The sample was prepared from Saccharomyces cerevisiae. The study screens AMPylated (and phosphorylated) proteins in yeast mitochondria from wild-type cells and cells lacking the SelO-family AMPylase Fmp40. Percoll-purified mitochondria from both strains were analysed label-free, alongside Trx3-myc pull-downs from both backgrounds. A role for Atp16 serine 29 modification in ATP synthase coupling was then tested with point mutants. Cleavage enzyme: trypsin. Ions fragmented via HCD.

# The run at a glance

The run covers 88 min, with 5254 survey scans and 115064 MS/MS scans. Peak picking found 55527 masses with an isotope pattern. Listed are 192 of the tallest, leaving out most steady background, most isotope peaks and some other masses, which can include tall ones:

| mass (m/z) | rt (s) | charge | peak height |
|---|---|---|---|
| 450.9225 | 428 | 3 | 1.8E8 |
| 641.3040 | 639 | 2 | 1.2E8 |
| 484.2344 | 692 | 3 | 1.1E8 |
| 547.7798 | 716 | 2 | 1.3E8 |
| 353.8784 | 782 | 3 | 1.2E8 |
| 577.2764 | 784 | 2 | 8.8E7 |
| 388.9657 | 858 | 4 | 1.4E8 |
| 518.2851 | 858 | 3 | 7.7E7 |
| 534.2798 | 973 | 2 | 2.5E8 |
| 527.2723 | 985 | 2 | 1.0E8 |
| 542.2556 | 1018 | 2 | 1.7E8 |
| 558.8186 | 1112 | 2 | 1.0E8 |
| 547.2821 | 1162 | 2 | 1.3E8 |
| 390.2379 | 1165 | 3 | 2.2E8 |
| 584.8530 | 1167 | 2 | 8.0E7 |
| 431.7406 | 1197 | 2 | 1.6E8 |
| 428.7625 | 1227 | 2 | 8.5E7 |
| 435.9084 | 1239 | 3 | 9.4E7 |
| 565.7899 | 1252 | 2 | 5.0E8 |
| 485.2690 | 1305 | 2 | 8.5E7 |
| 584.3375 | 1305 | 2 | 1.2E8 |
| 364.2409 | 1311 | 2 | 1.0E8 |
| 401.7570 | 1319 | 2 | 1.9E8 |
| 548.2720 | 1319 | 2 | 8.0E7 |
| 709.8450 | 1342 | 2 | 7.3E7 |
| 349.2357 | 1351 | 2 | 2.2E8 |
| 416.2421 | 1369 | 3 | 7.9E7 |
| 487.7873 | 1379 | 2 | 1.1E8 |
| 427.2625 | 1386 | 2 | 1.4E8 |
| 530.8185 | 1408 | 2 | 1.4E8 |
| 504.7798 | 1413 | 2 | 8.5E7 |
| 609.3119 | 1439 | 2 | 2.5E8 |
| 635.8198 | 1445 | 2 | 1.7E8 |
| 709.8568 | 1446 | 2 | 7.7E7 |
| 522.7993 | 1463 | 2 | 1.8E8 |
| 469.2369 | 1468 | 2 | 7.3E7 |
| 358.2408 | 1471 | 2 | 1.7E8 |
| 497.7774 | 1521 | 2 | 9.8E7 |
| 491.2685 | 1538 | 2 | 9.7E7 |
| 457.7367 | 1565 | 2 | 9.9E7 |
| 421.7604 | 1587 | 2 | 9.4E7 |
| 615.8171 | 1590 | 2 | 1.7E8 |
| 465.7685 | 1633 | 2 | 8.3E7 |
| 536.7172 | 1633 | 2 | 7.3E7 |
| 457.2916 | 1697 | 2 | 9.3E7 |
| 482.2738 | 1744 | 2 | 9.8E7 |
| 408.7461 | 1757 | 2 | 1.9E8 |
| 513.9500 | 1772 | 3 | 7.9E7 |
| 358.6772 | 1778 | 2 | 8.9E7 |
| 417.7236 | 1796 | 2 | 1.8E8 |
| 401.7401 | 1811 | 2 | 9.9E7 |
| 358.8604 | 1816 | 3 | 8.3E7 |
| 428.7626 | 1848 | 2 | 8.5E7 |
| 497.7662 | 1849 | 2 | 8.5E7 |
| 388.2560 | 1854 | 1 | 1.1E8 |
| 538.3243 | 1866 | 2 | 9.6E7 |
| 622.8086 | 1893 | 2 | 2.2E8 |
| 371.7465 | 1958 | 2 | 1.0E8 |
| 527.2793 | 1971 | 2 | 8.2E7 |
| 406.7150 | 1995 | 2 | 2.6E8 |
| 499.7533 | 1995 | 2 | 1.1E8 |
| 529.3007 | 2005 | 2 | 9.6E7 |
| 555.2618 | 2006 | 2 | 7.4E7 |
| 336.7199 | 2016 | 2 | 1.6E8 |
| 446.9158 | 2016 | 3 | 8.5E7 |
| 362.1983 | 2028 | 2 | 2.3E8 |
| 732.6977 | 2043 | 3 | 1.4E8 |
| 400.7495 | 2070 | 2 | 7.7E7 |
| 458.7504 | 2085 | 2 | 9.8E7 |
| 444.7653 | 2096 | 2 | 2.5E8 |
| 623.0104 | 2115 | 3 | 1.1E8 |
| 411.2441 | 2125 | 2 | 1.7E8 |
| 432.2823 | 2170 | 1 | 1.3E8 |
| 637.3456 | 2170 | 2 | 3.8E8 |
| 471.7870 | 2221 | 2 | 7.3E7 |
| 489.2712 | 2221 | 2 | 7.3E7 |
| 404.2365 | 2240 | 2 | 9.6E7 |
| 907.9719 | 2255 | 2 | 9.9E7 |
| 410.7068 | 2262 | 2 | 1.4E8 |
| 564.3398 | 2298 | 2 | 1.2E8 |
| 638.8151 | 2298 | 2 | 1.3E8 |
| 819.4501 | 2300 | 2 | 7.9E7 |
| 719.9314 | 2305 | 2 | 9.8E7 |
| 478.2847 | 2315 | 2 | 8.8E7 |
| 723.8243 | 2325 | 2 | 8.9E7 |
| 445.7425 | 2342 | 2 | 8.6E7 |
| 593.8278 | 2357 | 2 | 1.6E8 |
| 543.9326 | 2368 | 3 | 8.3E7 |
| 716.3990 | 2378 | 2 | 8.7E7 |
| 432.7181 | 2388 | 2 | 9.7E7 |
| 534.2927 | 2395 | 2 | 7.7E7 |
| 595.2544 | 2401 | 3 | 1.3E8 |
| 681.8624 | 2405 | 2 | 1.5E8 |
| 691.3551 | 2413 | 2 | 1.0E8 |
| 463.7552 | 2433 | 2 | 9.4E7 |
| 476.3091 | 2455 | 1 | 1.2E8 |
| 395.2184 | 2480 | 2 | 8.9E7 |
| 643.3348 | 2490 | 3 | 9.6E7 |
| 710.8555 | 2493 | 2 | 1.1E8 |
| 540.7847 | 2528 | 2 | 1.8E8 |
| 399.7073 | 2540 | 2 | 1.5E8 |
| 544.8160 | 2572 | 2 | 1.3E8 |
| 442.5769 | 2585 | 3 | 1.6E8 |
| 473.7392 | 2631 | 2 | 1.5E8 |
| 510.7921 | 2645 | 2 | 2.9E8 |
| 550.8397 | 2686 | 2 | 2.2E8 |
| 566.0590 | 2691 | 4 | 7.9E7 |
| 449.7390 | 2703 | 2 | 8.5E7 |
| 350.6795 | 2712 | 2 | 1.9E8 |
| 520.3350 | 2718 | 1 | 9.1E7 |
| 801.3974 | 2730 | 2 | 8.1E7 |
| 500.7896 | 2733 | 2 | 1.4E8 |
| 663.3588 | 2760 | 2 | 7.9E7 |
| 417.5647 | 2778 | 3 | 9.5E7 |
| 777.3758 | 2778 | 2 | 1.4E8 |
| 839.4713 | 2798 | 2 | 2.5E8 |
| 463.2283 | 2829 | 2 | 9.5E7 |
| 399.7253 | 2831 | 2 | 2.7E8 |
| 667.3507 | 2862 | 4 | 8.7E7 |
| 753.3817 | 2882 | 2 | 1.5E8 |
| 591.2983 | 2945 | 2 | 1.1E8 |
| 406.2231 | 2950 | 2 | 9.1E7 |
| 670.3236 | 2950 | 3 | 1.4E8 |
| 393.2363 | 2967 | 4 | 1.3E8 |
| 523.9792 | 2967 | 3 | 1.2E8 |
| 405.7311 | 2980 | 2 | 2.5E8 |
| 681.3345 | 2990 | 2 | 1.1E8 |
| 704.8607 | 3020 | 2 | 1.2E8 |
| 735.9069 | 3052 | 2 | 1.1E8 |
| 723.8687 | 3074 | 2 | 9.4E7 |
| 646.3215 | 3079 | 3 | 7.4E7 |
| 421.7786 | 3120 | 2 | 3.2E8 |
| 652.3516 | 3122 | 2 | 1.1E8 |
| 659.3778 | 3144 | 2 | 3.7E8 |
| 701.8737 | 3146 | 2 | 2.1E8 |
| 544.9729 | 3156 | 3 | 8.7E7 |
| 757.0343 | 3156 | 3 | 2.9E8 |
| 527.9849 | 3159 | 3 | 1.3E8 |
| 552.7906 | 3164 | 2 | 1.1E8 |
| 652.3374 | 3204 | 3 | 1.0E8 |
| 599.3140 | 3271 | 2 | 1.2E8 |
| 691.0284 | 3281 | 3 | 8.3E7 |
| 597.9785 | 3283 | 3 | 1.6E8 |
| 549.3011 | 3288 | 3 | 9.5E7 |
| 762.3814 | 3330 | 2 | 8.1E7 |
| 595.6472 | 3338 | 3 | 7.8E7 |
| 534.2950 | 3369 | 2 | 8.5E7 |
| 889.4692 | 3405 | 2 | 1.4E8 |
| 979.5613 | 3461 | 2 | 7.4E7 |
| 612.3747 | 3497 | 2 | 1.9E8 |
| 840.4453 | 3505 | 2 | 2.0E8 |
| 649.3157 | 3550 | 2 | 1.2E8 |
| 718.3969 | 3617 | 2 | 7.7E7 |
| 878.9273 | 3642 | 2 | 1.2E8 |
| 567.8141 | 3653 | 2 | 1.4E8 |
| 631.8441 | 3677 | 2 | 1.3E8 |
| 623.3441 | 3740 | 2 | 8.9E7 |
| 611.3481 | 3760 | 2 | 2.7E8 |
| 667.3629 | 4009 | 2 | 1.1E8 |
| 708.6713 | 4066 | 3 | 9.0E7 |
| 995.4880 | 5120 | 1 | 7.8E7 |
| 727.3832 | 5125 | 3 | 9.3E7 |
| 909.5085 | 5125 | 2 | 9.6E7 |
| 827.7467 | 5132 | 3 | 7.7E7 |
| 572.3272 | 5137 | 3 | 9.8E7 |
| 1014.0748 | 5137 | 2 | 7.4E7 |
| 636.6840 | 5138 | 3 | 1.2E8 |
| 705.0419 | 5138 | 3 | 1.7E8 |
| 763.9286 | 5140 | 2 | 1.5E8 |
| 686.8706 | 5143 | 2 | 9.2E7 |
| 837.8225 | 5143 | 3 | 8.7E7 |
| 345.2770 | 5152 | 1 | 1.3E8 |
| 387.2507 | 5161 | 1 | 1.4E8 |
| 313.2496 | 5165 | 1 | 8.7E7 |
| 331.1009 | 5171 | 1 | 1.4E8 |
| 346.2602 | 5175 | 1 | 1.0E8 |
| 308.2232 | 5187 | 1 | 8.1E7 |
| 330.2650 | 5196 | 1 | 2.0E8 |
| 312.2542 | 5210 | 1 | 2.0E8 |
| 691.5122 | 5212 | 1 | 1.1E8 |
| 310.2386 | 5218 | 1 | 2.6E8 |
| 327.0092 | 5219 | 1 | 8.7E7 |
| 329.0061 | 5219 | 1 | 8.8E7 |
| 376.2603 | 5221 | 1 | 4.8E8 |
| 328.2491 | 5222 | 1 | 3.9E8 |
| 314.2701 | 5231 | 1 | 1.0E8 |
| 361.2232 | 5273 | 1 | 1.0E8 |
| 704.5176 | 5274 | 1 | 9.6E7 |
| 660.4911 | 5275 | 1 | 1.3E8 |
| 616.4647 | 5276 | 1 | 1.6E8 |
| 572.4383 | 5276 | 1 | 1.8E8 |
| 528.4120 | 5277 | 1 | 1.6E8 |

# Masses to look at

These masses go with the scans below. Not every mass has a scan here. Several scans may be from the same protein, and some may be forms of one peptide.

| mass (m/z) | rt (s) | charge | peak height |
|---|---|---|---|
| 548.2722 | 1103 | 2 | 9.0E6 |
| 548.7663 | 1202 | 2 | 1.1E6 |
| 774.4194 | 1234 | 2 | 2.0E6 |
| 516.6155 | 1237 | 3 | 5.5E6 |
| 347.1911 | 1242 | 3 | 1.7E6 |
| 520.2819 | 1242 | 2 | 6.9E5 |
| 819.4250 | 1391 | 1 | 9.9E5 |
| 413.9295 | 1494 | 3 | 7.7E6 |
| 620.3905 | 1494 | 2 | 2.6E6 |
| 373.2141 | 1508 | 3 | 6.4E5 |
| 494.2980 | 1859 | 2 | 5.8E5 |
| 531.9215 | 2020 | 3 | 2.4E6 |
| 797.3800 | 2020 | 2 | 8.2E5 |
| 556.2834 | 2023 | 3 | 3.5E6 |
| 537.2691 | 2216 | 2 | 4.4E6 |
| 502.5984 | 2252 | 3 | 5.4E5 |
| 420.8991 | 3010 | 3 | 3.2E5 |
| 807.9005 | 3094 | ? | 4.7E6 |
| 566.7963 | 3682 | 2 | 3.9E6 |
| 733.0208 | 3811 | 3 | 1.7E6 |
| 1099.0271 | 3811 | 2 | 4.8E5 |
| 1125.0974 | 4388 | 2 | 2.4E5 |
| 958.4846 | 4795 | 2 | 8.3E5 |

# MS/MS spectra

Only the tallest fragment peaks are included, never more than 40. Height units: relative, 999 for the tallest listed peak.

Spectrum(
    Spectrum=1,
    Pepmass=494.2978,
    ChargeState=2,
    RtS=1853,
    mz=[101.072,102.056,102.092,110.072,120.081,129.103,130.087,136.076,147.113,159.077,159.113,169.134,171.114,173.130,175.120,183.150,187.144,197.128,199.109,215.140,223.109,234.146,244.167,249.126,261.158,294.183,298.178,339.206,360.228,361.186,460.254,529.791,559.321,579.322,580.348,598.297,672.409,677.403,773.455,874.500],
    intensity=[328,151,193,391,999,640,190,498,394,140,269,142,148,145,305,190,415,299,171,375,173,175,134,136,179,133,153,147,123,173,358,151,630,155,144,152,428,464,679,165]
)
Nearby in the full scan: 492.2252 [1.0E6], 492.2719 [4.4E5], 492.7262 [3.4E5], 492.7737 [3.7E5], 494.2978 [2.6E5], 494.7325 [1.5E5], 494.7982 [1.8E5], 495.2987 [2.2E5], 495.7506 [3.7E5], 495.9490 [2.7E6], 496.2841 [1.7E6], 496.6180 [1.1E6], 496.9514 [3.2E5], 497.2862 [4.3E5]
Candidate: LTTLVVGER [0.99]
From: Large ribosomal subunit protein uL1m (MRPL1, Q04599)
Peaks accounted for: 102.056 imm(E) | 175.120 y1 | 187.144 a2 | 197.128 b2-H2O | 215.140 b2 | 298.178 b3-H2O | 361.186 y3 | 460.254 y4 | 559.321 y5 | 672.409 y6 | 773.455 y7 | 874.500 y8

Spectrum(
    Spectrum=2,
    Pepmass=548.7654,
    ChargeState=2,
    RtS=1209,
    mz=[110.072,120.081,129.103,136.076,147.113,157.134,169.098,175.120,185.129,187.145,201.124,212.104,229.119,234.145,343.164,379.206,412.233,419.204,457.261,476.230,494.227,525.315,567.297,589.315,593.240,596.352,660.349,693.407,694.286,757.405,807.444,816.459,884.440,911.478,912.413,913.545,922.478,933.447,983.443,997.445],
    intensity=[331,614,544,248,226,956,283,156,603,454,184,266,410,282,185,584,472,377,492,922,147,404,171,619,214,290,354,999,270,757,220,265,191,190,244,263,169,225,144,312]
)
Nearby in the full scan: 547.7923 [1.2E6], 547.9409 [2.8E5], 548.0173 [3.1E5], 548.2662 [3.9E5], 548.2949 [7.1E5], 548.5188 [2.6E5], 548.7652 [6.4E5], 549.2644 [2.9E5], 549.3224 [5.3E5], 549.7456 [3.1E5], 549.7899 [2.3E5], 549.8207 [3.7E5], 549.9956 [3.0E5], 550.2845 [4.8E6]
Candidate: IAAFTN[+0.9840]DESK [0.95]
From: Large ribosomal subunit protein uL1m (MRPL1, Q04599)
Peaks accounted for: 120.081 imm(F) | 129.103 y1-H2O | 147.113 y1 | 157.134 a2 | 185.129 b2 | 234.145 y2 | 593.240 y5 | 694.286 y6 | 912.413 y8 | 983.443 y9

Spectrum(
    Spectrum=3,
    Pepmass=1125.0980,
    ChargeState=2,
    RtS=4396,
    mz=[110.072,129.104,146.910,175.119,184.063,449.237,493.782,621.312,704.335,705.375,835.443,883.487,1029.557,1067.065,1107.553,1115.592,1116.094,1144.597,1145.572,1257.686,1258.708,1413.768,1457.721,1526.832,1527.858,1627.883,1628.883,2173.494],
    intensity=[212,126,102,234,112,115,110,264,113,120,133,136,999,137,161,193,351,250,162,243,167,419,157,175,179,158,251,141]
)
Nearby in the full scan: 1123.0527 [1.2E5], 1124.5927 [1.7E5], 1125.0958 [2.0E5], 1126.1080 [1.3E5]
Candidate: N[+0.9840]GTPLHTLGVIDPVQMSQLAR with an M+1 precursor [0.90]
From: Mitochondrial 2-methylisocitrate lyase ICL2 (ICL2, Q12031)
Peaks accounted for: 110.072 imm(H) | 175.119 y1 | 621.312 b6 | 704.335 b7-H2O | 705.375 y6 | 835.443 b8 | 1029.557 y9 | 1067.065 y20 2+ | 1115.592 precursor-H2O 2+ | 1116.094 precursor-NH3 2+ | 1144.597 y10 | 1257.686 y11 | 1413.768 y13 | 1526.832 y14 | 1627.883 y15 | 1628.883 y15 13C

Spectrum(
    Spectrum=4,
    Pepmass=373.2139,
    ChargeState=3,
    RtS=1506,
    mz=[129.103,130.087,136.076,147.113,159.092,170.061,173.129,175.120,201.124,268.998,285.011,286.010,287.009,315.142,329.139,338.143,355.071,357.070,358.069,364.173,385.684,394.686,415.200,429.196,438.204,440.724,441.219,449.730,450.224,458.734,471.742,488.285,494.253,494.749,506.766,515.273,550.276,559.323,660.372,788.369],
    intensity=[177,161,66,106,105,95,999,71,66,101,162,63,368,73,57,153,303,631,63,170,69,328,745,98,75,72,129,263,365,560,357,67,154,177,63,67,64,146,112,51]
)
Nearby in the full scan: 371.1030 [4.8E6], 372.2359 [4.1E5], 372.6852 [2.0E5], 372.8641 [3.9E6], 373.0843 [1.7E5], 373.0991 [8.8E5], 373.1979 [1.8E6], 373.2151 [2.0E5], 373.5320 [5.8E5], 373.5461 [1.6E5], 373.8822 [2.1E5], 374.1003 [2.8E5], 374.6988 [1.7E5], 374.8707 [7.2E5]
Candidate: GSLSIDEIRK [0.60]
From: Protein ARG5,6, mitochondrial (ARG5,6, Q01217), if the peptide is right
Peaks accounted for: 129.103 y1-H2O | 130.087 y1-NH3 | 147.113 y1 | 660.372 y5

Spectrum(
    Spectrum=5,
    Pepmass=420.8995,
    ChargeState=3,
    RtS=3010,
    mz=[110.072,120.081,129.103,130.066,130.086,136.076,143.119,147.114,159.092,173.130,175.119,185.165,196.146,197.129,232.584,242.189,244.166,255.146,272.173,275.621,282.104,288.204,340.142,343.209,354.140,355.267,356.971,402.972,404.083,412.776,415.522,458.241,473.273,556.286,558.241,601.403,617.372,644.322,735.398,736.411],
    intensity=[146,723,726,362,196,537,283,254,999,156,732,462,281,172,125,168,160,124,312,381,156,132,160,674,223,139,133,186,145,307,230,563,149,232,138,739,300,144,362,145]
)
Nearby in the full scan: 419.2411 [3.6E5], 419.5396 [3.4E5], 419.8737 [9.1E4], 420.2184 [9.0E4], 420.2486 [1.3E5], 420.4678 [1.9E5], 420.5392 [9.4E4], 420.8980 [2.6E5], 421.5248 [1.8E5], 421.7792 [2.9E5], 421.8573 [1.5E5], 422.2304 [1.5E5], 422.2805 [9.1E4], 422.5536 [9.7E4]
Candidate: KIIFDWDAPR [0.99]
From: Mitochondrial 2-methylisocitrate lyase ICL2 (ICL2, Q12031)
Peaks accounted for: 120.081 imm(F) | 159.092 imm(W) | 175.119 y1 | 242.189 b2 | 255.146 y2-NH3 | 272.173 y2 | 343.209 y3 | 355.267 b3 | 458.241 y4 | 617.372 b5 | 644.322 y5

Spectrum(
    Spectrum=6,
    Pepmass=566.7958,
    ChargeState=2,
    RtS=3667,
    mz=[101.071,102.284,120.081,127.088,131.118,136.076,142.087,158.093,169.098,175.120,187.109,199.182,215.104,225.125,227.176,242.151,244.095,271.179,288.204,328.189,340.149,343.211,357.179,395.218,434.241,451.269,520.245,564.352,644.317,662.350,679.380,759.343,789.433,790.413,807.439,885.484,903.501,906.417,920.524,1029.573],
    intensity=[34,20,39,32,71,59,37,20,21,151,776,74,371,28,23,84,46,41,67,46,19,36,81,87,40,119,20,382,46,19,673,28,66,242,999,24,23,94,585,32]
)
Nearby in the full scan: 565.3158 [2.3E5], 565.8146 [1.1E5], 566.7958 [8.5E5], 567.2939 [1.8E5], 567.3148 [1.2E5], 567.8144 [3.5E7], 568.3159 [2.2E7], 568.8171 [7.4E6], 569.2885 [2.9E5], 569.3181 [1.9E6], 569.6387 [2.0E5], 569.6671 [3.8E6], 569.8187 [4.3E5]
Relative to scan 5, the neutral mass is about 128.10 Da lighter. Shared peaks include scan 5's y1, y3 and y5.
Candidate: IIFDWDAPR [0.90]
From: Mitochondrial 2-methylisocitrate lyase ICL2 (ICL2, Q12031)
Peaks accounted for: 120.081 imm(F) | 158.093 y1-NH3 | 175.120 y1 | 199.182 a2 | 227.176 b2 | 343.211 y3 | 644.317 y5 | 759.343 y6 | 906.417 y7

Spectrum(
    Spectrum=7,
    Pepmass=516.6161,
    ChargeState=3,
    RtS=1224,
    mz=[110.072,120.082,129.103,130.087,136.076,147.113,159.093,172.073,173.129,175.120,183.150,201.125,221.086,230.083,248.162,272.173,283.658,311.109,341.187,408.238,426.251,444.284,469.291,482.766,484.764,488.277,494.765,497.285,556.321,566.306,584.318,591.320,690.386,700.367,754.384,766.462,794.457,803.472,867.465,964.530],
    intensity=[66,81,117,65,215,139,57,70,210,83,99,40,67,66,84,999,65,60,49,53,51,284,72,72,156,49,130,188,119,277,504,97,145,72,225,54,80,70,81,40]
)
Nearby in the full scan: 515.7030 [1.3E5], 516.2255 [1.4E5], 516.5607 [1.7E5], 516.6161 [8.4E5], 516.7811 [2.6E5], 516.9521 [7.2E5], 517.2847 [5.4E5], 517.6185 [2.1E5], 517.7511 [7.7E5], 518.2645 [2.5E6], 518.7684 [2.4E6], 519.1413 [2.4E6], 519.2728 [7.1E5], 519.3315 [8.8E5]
Candidate: RPATASPLYM[+15.9949]PVTK [0.99]
From: Large ribosomal subunit protein uL1m (MRPL1, Q04599)
Peaks accounted for: 129.103 y1-H2O | 130.087 y1-NH3 | 136.076 imm(Y) | 147.113 y1 | 173.129 int. VT-CO | 201.125 int. VT | 248.162 y2 | 283.658 b6-H2O 2+ | 311.109 int. YM[+15.9949] | 341.187 b7 2+ | 408.238 b4-H2O | 426.251 b4 | 444.284 y4 | 469.291 a5 | 482.766 y8 2+ | 497.285 b5 | 556.321 a6 | 566.306 b6-H2O | 584.318 b6 | 591.320 y5 | 690.386 y6-CH4SO | 754.384 y6 | 766.462 a8 | 794.457 b8 | 803.472 y7-CH4SO | 867.465 y7 | 964.530 y8

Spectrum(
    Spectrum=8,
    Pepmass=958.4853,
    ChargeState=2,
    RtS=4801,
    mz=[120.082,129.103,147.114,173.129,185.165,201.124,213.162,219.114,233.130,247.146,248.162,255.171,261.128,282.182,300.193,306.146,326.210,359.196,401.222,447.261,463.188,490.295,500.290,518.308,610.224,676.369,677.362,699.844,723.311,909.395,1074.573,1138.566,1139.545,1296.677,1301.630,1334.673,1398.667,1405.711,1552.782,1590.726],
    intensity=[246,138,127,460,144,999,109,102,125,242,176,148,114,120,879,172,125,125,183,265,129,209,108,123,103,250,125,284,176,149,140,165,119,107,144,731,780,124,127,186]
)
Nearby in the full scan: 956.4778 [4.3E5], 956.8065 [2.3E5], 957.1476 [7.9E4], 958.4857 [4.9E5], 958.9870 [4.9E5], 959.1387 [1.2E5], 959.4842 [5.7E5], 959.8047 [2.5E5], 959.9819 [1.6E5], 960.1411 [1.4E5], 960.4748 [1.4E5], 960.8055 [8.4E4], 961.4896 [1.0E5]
Candidate: SLVFAPYSDM[+15.9949]IWLETK [0.99]
From: Mitochondrial 2-methylisocitrate lyase ICL2 (ICL2, Q12031)
Peaks accounted for: 120.082 imm(F) | 129.103 y1-H2O | 147.114 y1 | 173.129 a2 | 185.165 int. LV-CO | 201.124 b2 | 213.162 int. LV | 219.114 int. FA | 247.146 int. VF | 248.162 y2 | 261.128 int. M[+15.9949]I | 282.182 b3-H2O | 300.193 b3 | 359.196 y3-H2O | 447.261 b4 | 463.188 int. PYSD | 490.295 y4 | 500.290 b5-H2O | 610.224 int. PYSDM[+15.9949] | 676.369 y5 | 699.844 y11 2+ | 723.311 int. PYSDM[+15.9949]I | 1301.630 y10 | 1334.673 y11-CH4SO | 1398.667 y11 | 1405.711 y12-CH4SO | 1552.782 y13-CH4SO

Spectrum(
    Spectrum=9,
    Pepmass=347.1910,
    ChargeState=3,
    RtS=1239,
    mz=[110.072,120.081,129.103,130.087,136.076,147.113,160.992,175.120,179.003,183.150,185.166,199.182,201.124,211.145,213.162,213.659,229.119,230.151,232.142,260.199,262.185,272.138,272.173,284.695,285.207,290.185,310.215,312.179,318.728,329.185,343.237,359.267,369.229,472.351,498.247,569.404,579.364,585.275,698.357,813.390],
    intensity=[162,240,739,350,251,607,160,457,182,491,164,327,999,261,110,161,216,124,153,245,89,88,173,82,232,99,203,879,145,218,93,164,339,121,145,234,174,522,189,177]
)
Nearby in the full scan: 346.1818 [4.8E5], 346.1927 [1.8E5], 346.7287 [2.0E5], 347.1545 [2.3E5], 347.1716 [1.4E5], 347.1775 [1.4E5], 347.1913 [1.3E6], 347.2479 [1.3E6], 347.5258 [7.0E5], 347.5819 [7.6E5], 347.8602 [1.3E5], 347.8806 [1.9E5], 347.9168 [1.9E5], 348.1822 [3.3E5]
Candidate: IIDLSADHR [0.99]
From: Protein ARG5,6, mitochondrial (ARG5,6, Q01217)
Peaks accounted for: 110.072 imm(H) | 175.120 y1 | 199.182 a2 | 312.179 y2 | 498.247 y4 | 585.275 y5 | 698.357 y6 | 813.390 y7

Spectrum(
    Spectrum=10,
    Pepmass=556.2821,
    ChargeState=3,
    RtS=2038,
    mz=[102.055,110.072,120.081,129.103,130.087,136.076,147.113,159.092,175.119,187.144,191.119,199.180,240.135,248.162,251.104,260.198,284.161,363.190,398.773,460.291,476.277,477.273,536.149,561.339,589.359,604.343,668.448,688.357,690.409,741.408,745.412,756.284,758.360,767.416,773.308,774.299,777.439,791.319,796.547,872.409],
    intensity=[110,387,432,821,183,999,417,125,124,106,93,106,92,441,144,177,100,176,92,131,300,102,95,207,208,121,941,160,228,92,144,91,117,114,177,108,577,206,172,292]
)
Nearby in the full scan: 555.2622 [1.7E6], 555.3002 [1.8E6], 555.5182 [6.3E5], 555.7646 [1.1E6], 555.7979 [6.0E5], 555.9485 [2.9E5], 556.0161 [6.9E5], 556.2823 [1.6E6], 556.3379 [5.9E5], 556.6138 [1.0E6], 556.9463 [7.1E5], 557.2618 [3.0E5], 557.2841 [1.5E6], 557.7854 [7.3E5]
Candidate: DSNKN[+0.9840]GSSVSTILDTK [0.70]; or DSN[+0.9840]KNGSSVSTILDTK [0.15]
The doubt is over which residue is modified.
From: MICOS complex subunit MIC10 (MIC10, Q96VH5), if the peptide is right
Peaks accounted for, taking the likeliest candidate: 129.103 y1-H2O | 130.087 y1-NH3 | 147.113 y1 | 248.162 y2 | 363.190 y3 | 476.277 y4 | 589.359 y5 | 690.409 y6 | 773.308 b8-H2O | 774.299 b8-NH3 | 777.439 y7 | 791.319 b8

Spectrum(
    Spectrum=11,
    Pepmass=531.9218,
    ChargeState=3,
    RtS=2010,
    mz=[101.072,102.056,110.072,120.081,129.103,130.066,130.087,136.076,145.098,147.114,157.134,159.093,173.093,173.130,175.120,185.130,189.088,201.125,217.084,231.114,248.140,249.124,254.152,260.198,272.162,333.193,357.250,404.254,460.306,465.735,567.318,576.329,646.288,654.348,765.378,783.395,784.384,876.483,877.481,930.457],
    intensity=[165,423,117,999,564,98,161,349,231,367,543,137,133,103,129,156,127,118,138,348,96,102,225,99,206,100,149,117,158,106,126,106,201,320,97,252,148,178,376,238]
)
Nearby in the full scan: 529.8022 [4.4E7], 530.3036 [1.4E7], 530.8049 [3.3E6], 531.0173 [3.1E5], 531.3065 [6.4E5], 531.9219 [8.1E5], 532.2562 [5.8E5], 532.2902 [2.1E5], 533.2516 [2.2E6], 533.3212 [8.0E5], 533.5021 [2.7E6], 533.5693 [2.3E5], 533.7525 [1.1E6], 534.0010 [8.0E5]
Candidate: QFTASEFESYKEK [0.99]
From: Mitochondrial 2-methylisocitrate lyase ICL2 (ICL2, Q12031)
Peaks accounted for: 101.072 a1 | 102.056 imm(E) | 120.081 imm(F) | 129.103 y1-H2O | 130.066 y2-NH3 2+ | 130.087 y1-NH3 | 136.076 imm(Y) | 145.098 int. TA-CO | 147.114 y1 | 173.093 int. TA | 189.088 int. SE-CO | 217.084 int. SE | 231.114 int. FT-H2O | 248.140 a2 | 249.124 int. FT | 404.254 y3 | 465.735 y7 2+ | 567.318 y4 | 646.288 b6-H2O | 654.348 y5 | 765.378 y6-H2O | 783.395 y6 | 930.457 y7

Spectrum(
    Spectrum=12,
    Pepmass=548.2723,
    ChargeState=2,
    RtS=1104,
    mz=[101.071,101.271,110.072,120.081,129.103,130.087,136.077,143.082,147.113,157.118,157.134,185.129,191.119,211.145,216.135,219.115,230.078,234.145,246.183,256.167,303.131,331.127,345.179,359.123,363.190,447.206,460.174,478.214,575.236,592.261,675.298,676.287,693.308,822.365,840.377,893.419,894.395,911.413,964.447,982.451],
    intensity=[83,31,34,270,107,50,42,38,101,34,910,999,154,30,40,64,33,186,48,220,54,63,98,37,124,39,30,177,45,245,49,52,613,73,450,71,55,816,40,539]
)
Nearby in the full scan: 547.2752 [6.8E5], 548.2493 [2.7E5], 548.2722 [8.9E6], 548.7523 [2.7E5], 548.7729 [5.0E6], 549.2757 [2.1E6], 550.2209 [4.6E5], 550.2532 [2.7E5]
Relative to scan 2, this peptide measures about 0.99 Da lighter. Shared peaks include scan 2's b2, y1 and y2. Shifted by that mass: that scan's y5 to 592.261, y6 to 693.308, y8 to 911.413, y9 to 982.451.
Candidate: IAAFTNDESK [0.99]
From: Large ribosomal subunit protein uL1m (MRPL1, Q04599)
Peaks accounted for: 120.081 imm(F) | 129.103 y1-H2O | 130.087 y1-NH3 | 143.082 int. AA | 147.113 y1 | 157.134 a2 | 185.129 b2 | 191.119 int. AF-CO | 216.135 y2-H2O | 219.115 int. AF | 230.078 int. ND | 234.145 y2 | 256.167 b3 | 331.127 int. TND | 345.179 y3-H2O | 359.123 int. NDE | 363.190 y3 | 447.206 y8-H2O 2+ | 478.214 y4 | 575.236 y5-NH3 | 592.261 y5 | 675.298 y6-H2O | 676.287 y6-NH3 | 693.308 y6 | 822.365 y7-H2O | 840.377 y7 | 894.395 y8-NH3 | 911.413 y8 | 964.447 y9-H2O | 982.451 y9

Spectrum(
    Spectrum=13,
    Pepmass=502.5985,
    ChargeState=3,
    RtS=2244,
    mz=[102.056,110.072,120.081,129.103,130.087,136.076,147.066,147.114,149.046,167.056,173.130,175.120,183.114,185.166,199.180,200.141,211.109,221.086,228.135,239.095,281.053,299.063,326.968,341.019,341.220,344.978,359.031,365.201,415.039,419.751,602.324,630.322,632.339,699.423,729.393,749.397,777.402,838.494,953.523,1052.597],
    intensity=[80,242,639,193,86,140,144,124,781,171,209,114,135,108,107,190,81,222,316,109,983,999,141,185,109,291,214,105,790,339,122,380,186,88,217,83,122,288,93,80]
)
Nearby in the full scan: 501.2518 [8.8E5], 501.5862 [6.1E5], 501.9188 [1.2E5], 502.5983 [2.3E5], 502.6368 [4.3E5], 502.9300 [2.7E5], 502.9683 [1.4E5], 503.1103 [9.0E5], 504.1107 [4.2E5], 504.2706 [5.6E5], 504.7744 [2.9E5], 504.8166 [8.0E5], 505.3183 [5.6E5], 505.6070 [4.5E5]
Candidate: RSSIGEFPSADALR [0.90]
From: Protein ARG5,6, mitochondrial (ARG5,6, Q01217)
Peaks accounted for: 102.056 imm(E) | 120.081 imm(F) | 175.120 y1 | 365.201 y7 2+ | 630.322 b6 | 632.339 y6 | 729.393 y7

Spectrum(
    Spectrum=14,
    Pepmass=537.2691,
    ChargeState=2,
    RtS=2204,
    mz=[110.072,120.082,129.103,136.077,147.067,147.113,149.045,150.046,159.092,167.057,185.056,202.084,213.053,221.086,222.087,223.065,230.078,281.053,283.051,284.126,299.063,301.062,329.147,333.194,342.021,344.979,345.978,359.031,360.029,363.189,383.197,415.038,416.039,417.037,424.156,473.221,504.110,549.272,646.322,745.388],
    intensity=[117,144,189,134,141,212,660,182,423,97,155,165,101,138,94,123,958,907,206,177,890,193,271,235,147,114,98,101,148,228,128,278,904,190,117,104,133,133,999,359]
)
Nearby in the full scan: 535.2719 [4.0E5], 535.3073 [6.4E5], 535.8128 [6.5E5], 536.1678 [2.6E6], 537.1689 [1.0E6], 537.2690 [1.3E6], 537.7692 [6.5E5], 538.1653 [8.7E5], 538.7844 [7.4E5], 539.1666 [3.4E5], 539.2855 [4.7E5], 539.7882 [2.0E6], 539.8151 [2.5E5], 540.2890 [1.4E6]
Candidate: DNVVPWSEK [0.99]
From: Mitochondrial 2-methylisocitrate lyase ICL2 (ICL2, Q12031)
Peaks accounted for: 129.103 y1-H2O | 147.113 y1 | 159.092 imm(W) | 202.084 a2 | 213.053 b2-NH3 | 230.078 b2 | 329.147 b3 | 363.189 y3 | 549.272 y4 | 646.322 y5 | 745.388 y6

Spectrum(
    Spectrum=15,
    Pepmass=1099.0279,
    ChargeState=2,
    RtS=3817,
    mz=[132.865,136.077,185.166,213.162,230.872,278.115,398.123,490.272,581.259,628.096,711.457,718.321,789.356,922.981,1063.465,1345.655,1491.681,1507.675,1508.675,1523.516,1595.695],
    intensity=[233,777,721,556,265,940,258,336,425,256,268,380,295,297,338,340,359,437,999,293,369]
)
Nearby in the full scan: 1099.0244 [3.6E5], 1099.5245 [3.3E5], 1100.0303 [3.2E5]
Candidate: LVYNLSPSFNWSAHGFDDK [0.90]
From: Mitochondrial 2-methylisocitrate lyase ICL2 (ICL2, Q12031)
Peaks accounted for: 136.077 imm(Y) | 185.166 a2 | 213.162 b2 | 278.115 int. YN | 490.272 b4 | 581.259 y5 | 718.321 y6 | 789.356 y7 | 1507.675 y13

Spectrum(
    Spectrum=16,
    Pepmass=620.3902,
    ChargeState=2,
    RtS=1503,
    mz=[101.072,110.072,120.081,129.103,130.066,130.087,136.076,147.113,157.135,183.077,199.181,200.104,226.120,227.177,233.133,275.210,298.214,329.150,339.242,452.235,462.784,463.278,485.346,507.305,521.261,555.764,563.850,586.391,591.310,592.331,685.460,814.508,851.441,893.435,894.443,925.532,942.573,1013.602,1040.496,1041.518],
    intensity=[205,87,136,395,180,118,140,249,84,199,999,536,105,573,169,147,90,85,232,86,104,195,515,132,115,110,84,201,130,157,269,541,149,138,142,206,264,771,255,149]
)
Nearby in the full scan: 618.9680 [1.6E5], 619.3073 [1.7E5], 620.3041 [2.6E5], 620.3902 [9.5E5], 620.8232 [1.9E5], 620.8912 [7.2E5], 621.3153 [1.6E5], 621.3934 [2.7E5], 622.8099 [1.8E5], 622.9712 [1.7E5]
Candidate: LLAQEVTPLKK [0.99]
From: Mitochondrial 2-methylisocitrate lyase ICL2 (ICL2, Q12031)
Peaks accounted for: 101.072 imm(Q) | 129.103 y1-H2O | 130.087 y1-NH3 | 147.113 y1 | 199.181 a2 | 200.104 int. AQ | 227.177 b2 | 275.210 y2 | 298.214 b3 | 329.150 int. AQE | 339.242 int. PLK | 462.784 y8-H2O 2+ | 463.278 y8-NH3 2+ | 485.346 y4 | 507.305 y9 2+ | 563.850 y10 2+ | 586.391 y5 | 685.460 y6 | 814.508 y7 | 925.532 y8-NH3 | 942.573 y8 | 1013.602 y9

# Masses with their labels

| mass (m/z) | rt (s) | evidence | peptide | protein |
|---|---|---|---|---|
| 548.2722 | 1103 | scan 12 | IAAFTNDESK | MRPL1 |
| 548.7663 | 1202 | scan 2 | IAAFTN[+0.9840]DESK | MRPL1 |
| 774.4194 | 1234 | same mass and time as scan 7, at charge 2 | RPATASPLYM[+15.9949]PVTK | MRPL1 |
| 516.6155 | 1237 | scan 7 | RPATASPLYM[+15.9949]PVTK | MRPL1 |
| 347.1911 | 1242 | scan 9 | IIDLSADHR | ARG5,6 |
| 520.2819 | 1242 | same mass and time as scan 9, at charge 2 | IIDLSADHR | ARG5,6 |
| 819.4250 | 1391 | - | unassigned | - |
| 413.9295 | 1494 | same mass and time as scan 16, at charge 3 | LLAQEVTPLKK | ICL2 |
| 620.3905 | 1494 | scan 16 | LLAQEVTPLKK | ICL2 |
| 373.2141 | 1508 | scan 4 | GSLSIDEIRK (uncertain) | ARG5,6, if the peptide is right |
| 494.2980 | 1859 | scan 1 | LTTLVVGER | MRPL1 |
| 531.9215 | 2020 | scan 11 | QFTASEFESYKEK | ICL2 |
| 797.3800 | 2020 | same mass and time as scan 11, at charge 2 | QFTASEFESYKEK | ICL2 |
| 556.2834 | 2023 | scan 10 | DSNKN[+0.9840]GSSVSTILDTK (uncertain) | MIC10, if the peptide is right |
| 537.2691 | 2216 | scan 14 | DNVVPWSEK | ICL2 |
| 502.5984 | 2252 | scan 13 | RSSIGEFPSADALR | ARG5,6 |
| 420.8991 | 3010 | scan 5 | KIIFDWDAPR | ICL2 |
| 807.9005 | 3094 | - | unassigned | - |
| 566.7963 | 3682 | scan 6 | IIFDWDAPR | ICL2 |
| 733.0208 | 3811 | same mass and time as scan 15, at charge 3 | LVYNLSPSFNWSAHGFDDK | ICL2 |
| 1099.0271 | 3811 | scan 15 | LVYNLSPSFNWSAHGFDDK | ICL2 |
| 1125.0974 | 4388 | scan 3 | N[+0.9840]GTPLHTLGVIDPVQMSQLAR with an M+1 precursor | ICL2 |
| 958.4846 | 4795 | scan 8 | SLVFAPYSDM[+15.9949]IWLETK | ICL2 |

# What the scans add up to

- Scans 1, 2, 7 and 12: 3 peptides of Large ribosomal subunit protein uL1m (MRPL1, Q04599). These scans cover residues 66-79, 100-108 and 128-137 of its 285 residues.
- Scans 3, 5, 6, 8, 11, 14, 15 and 16: 8 peptides of Mitochondrial 2-methylisocitrate lyase ICL2 (ICL2, Q12031). These scans cover residues 104-124, 302-310, 347-359, 380-399, 418-433 and 456-474 of its 575 residues.
- Scans 9 and 13: 2 peptides of Protein ARG5,6, mitochondrial (ARG5,6, Q01217). These scans cover residues 357-370 and 636-644 of its 863 residues. Scan 4 may belong here too.